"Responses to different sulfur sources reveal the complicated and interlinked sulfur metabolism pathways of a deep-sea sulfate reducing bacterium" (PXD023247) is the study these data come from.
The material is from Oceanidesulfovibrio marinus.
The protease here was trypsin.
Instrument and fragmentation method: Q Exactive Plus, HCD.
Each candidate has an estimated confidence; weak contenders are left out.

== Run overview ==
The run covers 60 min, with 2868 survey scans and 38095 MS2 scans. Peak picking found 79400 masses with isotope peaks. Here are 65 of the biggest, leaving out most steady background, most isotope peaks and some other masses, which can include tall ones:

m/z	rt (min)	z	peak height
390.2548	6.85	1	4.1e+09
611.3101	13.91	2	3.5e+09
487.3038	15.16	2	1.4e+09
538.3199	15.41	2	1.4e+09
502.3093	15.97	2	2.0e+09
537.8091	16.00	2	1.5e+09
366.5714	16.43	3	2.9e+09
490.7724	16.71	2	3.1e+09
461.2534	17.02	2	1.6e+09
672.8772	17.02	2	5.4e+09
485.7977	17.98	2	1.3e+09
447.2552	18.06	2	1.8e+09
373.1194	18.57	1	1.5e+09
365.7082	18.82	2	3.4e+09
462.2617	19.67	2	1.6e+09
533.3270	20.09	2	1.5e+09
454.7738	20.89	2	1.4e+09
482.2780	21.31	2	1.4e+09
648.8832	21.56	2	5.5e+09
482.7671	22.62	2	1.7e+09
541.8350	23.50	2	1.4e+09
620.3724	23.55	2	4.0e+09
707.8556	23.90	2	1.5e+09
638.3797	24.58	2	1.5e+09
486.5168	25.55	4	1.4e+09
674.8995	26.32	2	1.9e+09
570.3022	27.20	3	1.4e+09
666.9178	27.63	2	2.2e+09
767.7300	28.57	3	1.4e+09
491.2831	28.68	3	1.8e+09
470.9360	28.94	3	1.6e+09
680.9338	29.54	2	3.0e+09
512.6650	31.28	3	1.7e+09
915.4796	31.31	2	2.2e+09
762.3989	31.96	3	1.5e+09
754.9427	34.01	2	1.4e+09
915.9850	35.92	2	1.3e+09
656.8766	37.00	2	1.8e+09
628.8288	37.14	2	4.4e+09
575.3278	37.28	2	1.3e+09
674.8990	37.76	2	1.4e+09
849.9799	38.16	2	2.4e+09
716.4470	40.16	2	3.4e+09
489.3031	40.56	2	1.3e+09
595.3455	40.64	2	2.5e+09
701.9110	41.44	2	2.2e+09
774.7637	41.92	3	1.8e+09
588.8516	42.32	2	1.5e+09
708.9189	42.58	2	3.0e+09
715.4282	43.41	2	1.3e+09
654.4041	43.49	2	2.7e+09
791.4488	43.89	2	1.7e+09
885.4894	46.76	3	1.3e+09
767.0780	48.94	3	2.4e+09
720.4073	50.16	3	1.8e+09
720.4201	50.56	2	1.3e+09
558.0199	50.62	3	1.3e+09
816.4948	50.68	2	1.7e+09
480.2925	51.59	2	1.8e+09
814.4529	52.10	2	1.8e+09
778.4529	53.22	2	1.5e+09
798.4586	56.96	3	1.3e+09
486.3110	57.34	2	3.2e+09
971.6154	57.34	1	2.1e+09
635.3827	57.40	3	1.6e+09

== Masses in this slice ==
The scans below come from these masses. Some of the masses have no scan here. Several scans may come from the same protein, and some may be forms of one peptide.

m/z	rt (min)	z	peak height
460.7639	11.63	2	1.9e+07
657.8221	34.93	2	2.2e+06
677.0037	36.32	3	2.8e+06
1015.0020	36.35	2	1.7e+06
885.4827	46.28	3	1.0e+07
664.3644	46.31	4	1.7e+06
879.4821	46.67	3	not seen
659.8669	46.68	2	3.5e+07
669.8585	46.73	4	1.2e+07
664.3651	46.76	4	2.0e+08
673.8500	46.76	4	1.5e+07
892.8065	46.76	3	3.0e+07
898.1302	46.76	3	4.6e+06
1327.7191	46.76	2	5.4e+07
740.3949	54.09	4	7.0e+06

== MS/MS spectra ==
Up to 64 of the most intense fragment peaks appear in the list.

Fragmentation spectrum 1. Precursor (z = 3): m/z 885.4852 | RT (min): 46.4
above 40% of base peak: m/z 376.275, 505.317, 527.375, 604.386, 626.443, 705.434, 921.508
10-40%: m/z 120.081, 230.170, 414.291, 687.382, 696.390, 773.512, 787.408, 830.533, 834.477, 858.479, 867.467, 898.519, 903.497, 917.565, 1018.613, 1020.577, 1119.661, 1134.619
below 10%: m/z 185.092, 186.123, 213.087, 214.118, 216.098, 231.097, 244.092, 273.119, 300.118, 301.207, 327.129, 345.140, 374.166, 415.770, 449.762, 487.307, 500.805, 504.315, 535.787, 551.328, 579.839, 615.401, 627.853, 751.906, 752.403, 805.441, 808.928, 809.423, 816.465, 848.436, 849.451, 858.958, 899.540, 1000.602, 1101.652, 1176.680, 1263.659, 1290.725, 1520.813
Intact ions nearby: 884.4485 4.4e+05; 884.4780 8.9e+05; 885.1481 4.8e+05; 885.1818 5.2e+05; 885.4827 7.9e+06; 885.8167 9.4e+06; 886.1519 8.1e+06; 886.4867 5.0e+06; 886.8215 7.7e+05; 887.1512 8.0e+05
Matched peaks: y6 = 921.508; y2 = 505.317; b4 = 626.443; y1 = 376.275; y4 = 705.434; b3 = 527.375; y3 = 604.386; b5 = 773.512; y5 = 834.477; b6 = 830.533; intact tag = 230.170; b7 = 917.565; b2 = 414.291; y8 = 1134.619; b8 = 1018.613; y7 = 1020.577; immonium F = 120.081; b9 = 1119.661; y6-H2O = 903.497; b1 = 301.207; NV-CO internal = 186.123; NT internal = 216.098; b11 = 1290.725; TGN internal = 273.119; NV internal = 214.118; NTE internal = 345.140; b8-H2O = 1000.602; b10 = 1176.680; y2-H2O = 487.307; TE internal = 231.097; y9 = 1263.659; EN internal = 244.092; b9-H2O = 1101.652; y5-H2O = 816.465; TE-H2O internal = 213.087; NTE-H2O internal = 327.129; TTGN internal = 374.166; b13 = 1520.813
Proposed peptide: (tmt)-ALIVFGSTTGNTENVSETVEK(tmt) [99%]
From: Flavodoxin (DQK91_10335, A0A6P1ZH82)

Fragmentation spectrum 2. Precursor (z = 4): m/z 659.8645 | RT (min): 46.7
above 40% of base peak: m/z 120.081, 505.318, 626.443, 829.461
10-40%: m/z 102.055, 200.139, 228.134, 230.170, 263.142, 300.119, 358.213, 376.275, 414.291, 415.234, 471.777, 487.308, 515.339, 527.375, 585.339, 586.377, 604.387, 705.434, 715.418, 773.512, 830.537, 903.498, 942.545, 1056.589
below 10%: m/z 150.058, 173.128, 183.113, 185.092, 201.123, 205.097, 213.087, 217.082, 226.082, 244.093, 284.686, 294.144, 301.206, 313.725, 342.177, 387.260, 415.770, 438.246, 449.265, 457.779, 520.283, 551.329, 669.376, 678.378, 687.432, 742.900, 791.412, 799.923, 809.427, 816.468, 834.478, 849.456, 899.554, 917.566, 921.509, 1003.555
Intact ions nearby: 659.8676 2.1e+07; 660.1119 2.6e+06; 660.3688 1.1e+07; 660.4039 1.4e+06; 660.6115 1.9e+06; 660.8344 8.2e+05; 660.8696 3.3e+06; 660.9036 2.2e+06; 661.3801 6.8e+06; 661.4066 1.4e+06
Matched peaks: none
Proposed peptide: unknown

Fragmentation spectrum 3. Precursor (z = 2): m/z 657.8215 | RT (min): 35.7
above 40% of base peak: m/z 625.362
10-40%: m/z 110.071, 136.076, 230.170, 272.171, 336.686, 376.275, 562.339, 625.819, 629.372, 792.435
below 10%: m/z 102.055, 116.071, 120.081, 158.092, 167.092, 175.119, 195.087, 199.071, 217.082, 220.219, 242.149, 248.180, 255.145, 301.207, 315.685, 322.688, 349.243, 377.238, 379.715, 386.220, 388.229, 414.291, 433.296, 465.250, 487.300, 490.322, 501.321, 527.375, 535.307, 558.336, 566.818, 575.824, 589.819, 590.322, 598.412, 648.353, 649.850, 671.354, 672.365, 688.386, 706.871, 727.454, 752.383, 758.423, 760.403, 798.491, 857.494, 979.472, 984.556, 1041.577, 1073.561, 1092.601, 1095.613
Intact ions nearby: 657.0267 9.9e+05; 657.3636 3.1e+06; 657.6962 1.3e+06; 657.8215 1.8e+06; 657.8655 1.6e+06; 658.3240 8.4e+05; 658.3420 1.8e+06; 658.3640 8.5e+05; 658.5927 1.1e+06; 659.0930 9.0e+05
Matched peaks: none
Proposed peptide: no peptide assigned

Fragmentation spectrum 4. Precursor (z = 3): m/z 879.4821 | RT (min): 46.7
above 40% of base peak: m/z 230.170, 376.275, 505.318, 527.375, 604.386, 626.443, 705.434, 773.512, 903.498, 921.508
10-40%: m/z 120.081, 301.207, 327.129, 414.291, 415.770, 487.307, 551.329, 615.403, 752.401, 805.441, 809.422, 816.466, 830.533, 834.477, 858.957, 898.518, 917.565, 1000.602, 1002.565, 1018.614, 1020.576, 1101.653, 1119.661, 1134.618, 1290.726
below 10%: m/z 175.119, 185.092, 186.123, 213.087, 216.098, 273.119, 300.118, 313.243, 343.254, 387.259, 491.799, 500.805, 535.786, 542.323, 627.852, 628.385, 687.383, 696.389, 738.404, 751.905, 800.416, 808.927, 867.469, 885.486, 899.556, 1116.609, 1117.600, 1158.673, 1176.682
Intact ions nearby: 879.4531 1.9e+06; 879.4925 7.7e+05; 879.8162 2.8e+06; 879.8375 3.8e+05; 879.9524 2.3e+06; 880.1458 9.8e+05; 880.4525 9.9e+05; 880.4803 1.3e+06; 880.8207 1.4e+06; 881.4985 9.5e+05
Matched peaks: none
Proposed peptide: unidentified

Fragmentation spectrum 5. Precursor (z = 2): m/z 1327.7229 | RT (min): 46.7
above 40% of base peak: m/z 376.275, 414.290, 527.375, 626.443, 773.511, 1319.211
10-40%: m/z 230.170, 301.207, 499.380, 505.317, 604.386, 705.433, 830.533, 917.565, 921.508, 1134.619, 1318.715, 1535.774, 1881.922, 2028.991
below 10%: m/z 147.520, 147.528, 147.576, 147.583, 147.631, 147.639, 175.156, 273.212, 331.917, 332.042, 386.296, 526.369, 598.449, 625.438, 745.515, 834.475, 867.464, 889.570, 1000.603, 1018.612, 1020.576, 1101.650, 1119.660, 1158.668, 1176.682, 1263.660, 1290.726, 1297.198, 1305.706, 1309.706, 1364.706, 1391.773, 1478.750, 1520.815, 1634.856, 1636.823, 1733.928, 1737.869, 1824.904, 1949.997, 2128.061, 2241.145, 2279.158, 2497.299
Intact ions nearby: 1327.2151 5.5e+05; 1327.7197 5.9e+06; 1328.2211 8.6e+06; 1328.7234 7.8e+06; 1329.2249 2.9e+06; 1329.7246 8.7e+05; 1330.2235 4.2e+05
Same neutral mass as scan 1, at another charge and at about the same time. The peaks in common include scan 1's y2, y3, y4, y5, y6, y7, y8 and y9.
Matched peaks: b3 = 527.375; b4 = 626.443; b2 = 414.290; y1 = 376.275; precursor-NH3(2+) = 1319.211; b5 = 773.511; intact tag = 230.170; b1 = 301.207; y2 = 505.317; y6 = 921.508; y4 = 705.433; precursor-H2O(2+) = 1318.715; b6 = 830.533; y16 = 1881.922; y17 = 2028.991; b7 = 917.565; y12 = 1535.774; y3 = 604.386; y8 = 1134.619; a3 = 499.380; y13 = 1636.823; y18 = 2128.061; y5 = 834.475; b8 = 1018.612; a2 = 386.296; y7 = 1020.576; y10 = 1364.706; a1 = 273.212; b8-H2O = 1000.603; y14 = 1737.869; b9-H2O = 1101.650; b15 = 1733.928; y9 = 1263.660; b11 = 1290.726; y15 = 1824.904; b9 = 1119.660; a5 = 745.515; b13 = 1520.815; y11 = 1478.750; a4 = 598.449; b14 = 1634.856; b12 = 1391.773; b10 = 1176.682; b20 = 2279.158; y19 = 2241.145; a7 = 889.570; b17 = 1949.997; b10-H2O = 1158.668
Proposed peptide: (tmt)-ALIVFGSTTGNTENVSETVEK(tmt) [99%]
From: Flavodoxin (DQK91_10335, A0A6P1ZH82)

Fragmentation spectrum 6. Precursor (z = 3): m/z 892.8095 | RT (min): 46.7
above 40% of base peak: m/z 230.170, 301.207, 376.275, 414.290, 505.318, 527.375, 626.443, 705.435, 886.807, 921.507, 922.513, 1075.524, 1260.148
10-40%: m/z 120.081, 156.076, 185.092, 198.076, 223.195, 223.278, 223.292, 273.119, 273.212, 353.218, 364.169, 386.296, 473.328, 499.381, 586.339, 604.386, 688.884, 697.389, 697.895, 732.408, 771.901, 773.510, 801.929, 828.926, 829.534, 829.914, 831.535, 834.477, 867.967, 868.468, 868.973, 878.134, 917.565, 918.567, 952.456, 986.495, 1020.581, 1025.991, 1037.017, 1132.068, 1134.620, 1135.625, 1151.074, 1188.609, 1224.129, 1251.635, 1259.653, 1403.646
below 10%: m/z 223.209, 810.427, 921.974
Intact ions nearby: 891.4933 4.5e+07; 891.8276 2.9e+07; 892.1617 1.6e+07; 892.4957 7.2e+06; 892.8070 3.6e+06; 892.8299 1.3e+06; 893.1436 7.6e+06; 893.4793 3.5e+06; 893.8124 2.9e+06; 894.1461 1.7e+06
Compared with scan 1, the neutral mass is about 21.97 Da heavier. Recurring here: scan 1's y1, y2, y3, y4, y5, y6, y7 and y8.
Matched peaks: y1 = 376.275; intact tag = 230.170; b3 = 527.375; y2 = 505.318; b2 = 414.290; b4 = 626.443; b1 = 301.207; y18(2+) = 1075.524; precursor-H2O(3+) = 886.807; y6 = 921.507; y4 = 705.435; y17(2+) = 1025.991; b5 = 773.510; y3 = 604.386; y19(2+) = 1132.068; y16(2+) = 952.456; y20(2+) = 1188.609; a1 = 273.212; y5 = 834.477; y4(2+) = 353.218; y8 M+1 = 1135.625; immonium F = 120.081; y8 = 1134.620; a2 = 386.296; b7 M+1 = 918.567; b7 = 917.565; y7 = 1020.581; a3 = 499.381; TGN internal = 273.119
Proposed peptide: (tmt)-ALIVFGSTTGNTENVSETVEK(tmt), carrying a sodium ion in place of a proton (+21.982 Da) at an undetermined site [90%]
From: Flavodoxin (DQK91_10335, A0A6P1ZH82)

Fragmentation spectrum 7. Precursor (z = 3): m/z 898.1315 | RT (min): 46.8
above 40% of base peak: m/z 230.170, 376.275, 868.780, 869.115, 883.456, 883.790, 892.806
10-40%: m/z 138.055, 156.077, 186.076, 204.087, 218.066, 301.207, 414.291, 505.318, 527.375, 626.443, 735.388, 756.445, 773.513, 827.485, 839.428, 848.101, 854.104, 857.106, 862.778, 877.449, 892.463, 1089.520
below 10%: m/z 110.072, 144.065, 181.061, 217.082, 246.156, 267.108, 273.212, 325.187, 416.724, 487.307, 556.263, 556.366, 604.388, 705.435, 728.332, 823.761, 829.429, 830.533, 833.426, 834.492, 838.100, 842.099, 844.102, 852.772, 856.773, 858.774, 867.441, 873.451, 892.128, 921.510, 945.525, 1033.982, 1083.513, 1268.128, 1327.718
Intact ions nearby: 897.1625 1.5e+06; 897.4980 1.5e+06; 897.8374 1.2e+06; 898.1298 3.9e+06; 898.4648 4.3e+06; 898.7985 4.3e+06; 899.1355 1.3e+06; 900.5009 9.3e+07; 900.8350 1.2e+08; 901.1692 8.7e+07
Compared with scan 1, the neutral mass is about 37.94 Da heavier. Shared peaks include that scan's b4, b5, b6, y1, y2, y3, y4 and y6.
Matched peaks: y1 = 376.275; intact tag = 230.170; b2 = 414.291; b3 = 527.375; b4 = 626.443; b1 = 301.207; precursor-H2O(3+) M+1 = 892.463; y2 = 505.318; b5 = 773.513; precursor-H2O(3+) = 892.128; a1 = 273.212; y18(2+) = 1083.513; y4 = 705.435; y3 = 604.388; y17(2+) = 1033.982; y6 = 921.510; b6 = 830.533; y2-H2O = 487.307
Proposed peptide: (tmt)-ALIVFGSTTGNTENVSETVEK(tmt) and a calcium ion in place of two protons (+37.947 Da), position not fixed by the fragments [90%]
From: Flavodoxin (DQK91_10335, A0A6P1ZH82)

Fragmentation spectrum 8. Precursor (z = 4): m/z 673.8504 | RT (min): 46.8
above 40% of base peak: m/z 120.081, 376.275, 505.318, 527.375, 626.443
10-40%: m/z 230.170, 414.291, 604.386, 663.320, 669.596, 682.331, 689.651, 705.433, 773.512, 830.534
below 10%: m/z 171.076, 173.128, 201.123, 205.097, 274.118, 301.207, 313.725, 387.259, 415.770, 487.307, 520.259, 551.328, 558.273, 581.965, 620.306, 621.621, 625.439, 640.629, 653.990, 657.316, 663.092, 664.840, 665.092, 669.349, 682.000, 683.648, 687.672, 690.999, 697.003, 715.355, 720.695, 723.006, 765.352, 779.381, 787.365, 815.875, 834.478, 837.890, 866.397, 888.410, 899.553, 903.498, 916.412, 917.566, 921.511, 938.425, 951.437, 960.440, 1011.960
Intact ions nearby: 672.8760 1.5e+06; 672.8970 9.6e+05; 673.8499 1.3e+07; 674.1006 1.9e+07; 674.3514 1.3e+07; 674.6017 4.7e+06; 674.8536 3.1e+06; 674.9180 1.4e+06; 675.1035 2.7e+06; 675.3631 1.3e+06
Same neutral mass as scan 7, in a different charge state and at about the same time. Shared peaks include that scan's b4, b5, b6, y1, y2, y3, y4 and y6.
Matched peaks: b4 = 626.443; immonium F = 120.081; b3 = 527.375; y2 = 505.318; y1 = 376.275; y3 = 604.386; b2 = 414.291; y4 = 705.433; intact tag = 230.170; precursor-NH3(4+) = 669.596; b5 = 773.512; b6 = 830.534; precursor-H2O(4+) = 669.349; y6 = 921.511; y2-H2O = 487.307; y12(2+) = 787.365; y13(2+) = 837.890; TV-CO internal = 173.128; y5 = 834.478; FG internal = 205.097; y16(2+) = 960.440; TV internal = 201.123; b7 = 917.566; b1 = 301.207; y14(2+) = 888.410; b7-H2O = 899.553; y6-H2O = 903.498; y16-H2O(2+) = 951.437
Proposed peptide: (tmt)-ALIVFGSTTGNTENVSETVEK(tmt) plus a calcium ion in place of two protons (+37.947 Da), site not determined [90%]
From: Flavodoxin (DQK91_10335, A0A6P1ZH82)

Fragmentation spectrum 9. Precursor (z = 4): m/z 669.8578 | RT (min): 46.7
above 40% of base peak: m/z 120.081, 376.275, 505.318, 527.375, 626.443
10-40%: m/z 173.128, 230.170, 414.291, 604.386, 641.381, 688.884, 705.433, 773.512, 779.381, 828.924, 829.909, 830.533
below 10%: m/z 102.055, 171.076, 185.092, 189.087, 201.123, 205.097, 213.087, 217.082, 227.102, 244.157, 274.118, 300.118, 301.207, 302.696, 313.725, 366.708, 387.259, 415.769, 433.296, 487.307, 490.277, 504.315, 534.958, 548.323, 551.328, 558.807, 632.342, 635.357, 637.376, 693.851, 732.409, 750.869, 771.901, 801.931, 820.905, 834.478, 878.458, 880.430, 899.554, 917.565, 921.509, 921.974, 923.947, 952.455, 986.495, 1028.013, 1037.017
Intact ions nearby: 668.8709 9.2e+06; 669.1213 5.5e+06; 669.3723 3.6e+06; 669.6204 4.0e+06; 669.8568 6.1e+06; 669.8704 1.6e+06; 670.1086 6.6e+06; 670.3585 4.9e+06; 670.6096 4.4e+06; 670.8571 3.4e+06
Same neutral mass as scan 6, at another charge and at about the same time. Shared peaks include scan 6's b7, y1, y2, y3, y4, y5, y6 and y16(2+).
Matched peaks: y2 = 505.318; b4 = 626.443; immonium F = 120.081; b3 = 527.375; y1 = 376.275; y3 = 604.386; y4 = 705.433; y12(2+) = 779.381; y13(2+) = 829.909; b2 = 414.291; b6 = 830.533; b5 = 773.512; intact tag = 230.170; TV-CO internal = 173.128; y2-H2O = 487.307; y6 = 921.509; immonium E = 102.055; FG internal = 205.097; TV internal = 201.123; y5 = 834.478; y16(2+) = 952.455; b7 = 917.565; SE internal = 217.082; b1 = 301.207; y3(2+) = 302.696; y8-H2O(2+) = 558.807; y14(2+) = 880.430; y11(2+) = 750.869; b7-H2O = 899.554; y2-H2O(2+) = 244.157; y15(2+) = 923.947; ST-H2O internal = 171.076; y10(2+) = 693.851; ST internal = 189.087; y13-H2O(2+) = 820.905
Proposed peptide: (tmt)-ALIVFGSTTGNTENVSETVEK(tmt) and a sodium ion in place of a proton (+21.982 Da), position not fixed by the fragments [90%]
From: Flavodoxin (DQK91_10335, A0A6P1ZH82)

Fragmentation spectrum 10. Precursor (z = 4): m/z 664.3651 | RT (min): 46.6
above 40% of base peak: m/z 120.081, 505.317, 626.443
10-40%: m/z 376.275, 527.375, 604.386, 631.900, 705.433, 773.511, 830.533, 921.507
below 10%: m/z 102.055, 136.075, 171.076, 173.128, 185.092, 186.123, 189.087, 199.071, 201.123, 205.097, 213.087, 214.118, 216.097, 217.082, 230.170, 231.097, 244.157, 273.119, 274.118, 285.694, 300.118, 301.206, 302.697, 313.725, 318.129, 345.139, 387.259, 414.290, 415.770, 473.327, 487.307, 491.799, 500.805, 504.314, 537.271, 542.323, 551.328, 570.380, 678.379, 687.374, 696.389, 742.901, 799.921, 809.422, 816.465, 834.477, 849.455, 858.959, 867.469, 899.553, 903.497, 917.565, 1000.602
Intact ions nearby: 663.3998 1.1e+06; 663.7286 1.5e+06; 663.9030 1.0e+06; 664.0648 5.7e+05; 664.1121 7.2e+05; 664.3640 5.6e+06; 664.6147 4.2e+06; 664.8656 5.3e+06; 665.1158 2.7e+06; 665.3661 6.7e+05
Same neutral mass as scan 5, at another charge and at about the same time. The peaks in common include that scan's b6, b7, y1, y2, y3, y4, y5 and y6.
Matched peaks: y2 = 505.317; b4 = 626.443; immonium F = 120.081; y1 = 376.275; b3 = 527.375; y3 = 604.386; y4 = 705.433; y6 = 921.507; b6 = 830.533; b5 = 773.511; SET-H2O internal = 300.118; TV-CO internal = 173.128; b2 = 414.290; intact tag = 230.170; y2-H2O = 487.307; TV internal = 201.123; y5 = 834.477; b7 = 917.565; immonium E = 102.055; y6-H2O = 903.497; FG internal = 205.097; SE internal = 217.082; b7-H2O = 899.553; TE-H2O internal = 213.087; ST-H2O internal = 171.076; NTE internal = 345.139; TE internal = 231.097; NV-CO internal = 186.123; y3(2+) = 302.697; TGN internal = 273.119; b8-H2O = 1000.602; NV internal = 214.118; NT internal = 216.097; SE-H2O internal = 199.071; y2-H2O(2+) = 244.157; y5-H2O = 816.465; SET internal = 318.129; ST internal = 189.087; b1 = 301.206
Proposed peptide: (tmt)-ALIVFGSTTGNTENVSETVEK(tmt) [99%]
From: Flavodoxin (DQK91_10335, A0A6P1ZH82)

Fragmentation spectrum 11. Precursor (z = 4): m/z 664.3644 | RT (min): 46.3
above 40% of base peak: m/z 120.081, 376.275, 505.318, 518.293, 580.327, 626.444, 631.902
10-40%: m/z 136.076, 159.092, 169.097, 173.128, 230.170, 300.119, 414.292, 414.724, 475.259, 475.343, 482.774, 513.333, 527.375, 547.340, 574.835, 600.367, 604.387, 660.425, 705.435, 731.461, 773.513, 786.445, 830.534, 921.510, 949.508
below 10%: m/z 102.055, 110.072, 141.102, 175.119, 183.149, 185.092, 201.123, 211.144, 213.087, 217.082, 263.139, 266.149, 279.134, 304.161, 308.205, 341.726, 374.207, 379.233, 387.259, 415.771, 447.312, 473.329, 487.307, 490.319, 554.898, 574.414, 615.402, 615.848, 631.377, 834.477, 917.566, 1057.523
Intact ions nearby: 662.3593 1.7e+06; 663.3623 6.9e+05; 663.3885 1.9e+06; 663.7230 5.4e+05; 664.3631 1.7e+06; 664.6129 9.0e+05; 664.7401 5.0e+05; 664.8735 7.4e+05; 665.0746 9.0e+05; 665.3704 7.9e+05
The same neutral mass as scan 5, in a different charge state and at about the same time. Recurring here: scan 5's b6, b7, y1, y2, y3, y4, y5 and y6.
Matched peaks: y2 = 505.318; y1 = 376.275; b4 = 626.444; immonium F = 120.081; b3 = 527.375; intact tag = 230.170; y3 = 604.387; y4 = 705.435; y6 = 921.510; b6 = 830.534; b5 = 773.513; b2 = 414.292; immonium E = 102.055; b7 = 917.566; y5 = 834.477; y2-H2O = 487.307
Proposed peptide: (tmt)-ALIVFGSTTGNTENVSETVEK(tmt) [99%]
From: Flavodoxin (DQK91_10335, A0A6P1ZH82)

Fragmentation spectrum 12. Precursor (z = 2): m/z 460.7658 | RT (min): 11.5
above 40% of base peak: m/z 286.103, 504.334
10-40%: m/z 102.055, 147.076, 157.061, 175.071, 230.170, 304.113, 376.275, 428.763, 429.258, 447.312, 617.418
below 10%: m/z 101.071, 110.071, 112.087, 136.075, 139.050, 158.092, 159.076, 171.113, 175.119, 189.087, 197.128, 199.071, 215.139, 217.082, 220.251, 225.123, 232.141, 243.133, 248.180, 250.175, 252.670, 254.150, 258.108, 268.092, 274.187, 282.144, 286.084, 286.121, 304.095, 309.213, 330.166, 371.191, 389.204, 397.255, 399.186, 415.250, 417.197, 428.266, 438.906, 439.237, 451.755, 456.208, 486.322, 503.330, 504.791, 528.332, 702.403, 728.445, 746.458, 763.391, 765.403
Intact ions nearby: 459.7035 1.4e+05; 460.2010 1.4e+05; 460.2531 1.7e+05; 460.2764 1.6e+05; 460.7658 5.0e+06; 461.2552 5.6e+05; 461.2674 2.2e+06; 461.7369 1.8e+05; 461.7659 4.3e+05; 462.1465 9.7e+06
Matched peaks: y3 = 504.334; b3-H2O = 286.103; y1 = 376.275; y4 = 617.418; b2-H2O = 157.061; b3 = 304.113; y2 = 447.312; immonium E = 102.055; b2 = 175.071; intact tag = 230.170; a2 = 147.076; EL-CO internal = 215.139; SE-H2O internal = 199.071; EL internal = 243.133; SE internal = 217.082; EL-H2O internal = 225.123; y5 = 746.458; LG internal = 171.113; SEL internal = 330.166; b4-H2O = 399.186; b4 = 417.197; SE-CO internal = 189.087; y4(2+) = 309.213; b5-H2O = 456.208; y3-H2O = 486.322; y5-H2O = 728.445; a4 = 389.204; ELGA internal = 371.191
Proposed peptide: SSELGAK(tmt) [98%]
From: Flavodoxin (DQK91_10335, A0A6P1ZH82)

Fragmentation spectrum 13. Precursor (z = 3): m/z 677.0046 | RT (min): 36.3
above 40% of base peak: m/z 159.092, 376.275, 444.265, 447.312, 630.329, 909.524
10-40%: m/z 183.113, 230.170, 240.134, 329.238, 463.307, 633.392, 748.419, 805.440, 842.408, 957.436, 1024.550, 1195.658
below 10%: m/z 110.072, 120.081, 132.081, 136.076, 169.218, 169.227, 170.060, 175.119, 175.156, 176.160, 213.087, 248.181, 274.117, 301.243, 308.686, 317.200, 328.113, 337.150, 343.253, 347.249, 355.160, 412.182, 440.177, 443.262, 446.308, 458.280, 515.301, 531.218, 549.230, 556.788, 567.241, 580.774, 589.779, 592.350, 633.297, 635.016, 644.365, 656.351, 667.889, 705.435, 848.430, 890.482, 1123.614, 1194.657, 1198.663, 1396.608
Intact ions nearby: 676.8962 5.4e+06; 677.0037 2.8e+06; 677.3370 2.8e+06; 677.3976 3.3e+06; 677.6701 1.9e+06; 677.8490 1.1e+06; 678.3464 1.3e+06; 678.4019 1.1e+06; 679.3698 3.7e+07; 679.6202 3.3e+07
Matched peaks: y2 = 447.312; b4 = 630.329; y1 = 376.275; immonium W = 159.092; intact tag = 230.170; b7 = 957.436; y3 = 633.392; y5 = 805.440; b6 = 842.408; y4 = 748.419; b2 = 458.280; y3-NH3(2+) = 308.686; DPD internal = 328.113; DP internal = 213.087; b12 = 1396.608; b1 = 343.253; b3 = 515.301; y3(2+) = 317.200
Proposed peptide: (tmt)-IDGDPDDGE(-h2o)VGDWAK(tmt) [85%]
From: Flavodoxin (DQK91_10335, A0A6P1ZH82)

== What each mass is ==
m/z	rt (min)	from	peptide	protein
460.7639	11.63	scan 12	SSELGAK(tmt)	Flavodoxin (A0A6P1ZH82)
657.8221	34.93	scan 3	no label	-
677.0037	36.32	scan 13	(tmt)-IDGDPDDGE(-h2o)VGDWAK(tmt)	Flavodoxin (A0A6P1ZH82)
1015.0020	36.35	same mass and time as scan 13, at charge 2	(tmt)-IDGDPDDGE(-h2o)VGDWAK(tmt)	Flavodoxin (A0A6P1ZH82)
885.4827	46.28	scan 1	(tmt)-ALIVFGSTTGNTENVSETVEK(tmt)	Flavodoxin (A0A6P1ZH82)
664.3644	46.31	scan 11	(tmt)-ALIVFGSTTGNTENVSETVEK(tmt)	Flavodoxin (A0A6P1ZH82)
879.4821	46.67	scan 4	no label	-
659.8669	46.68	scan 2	no label	-
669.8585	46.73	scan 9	(tmt)-ALIVFGSTTGNTENVSETVEK(tmt) + a sodium ion in place of a proton (+21.982 Da) (site open)	Flavodoxin (A0A6P1ZH82)
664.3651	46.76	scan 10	(tmt)-ALIVFGSTTGNTENVSETVEK(tmt)	Flavodoxin (A0A6P1ZH82)
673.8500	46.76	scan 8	(tmt)-ALIVFGSTTGNTENVSETVEK(tmt) with a calcium ion in place of two protons (+37.947 Da); the site is not settled	Flavodoxin (A0A6P1ZH82)
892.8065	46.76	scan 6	(tmt)-ALIVFGSTTGNTENVSETVEK(tmt) with a sodium ion in place of a proton (+21.982 Da); the site is not settled	Flavodoxin (A0A6P1ZH82)
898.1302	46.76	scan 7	(tmt)-ALIVFGSTTGNTENVSETVEK(tmt) with a calcium ion in place of two protons (+37.947 Da) (unlocalised)	Flavodoxin (A0A6P1ZH82)
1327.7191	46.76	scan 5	(tmt)-ALIVFGSTTGNTENVSETVEK(tmt)	Flavodoxin (A0A6P1ZH82)
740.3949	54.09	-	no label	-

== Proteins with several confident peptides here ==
- Scans 1, 5, 6, 7, 8, 9, 10, 11, 12 and 13: 3 peptides of Flavodoxin (DQK91_10335, A0A6P1ZH82). These scans cover residues 4-24, 112-118 and 126-140 of its 147 residues.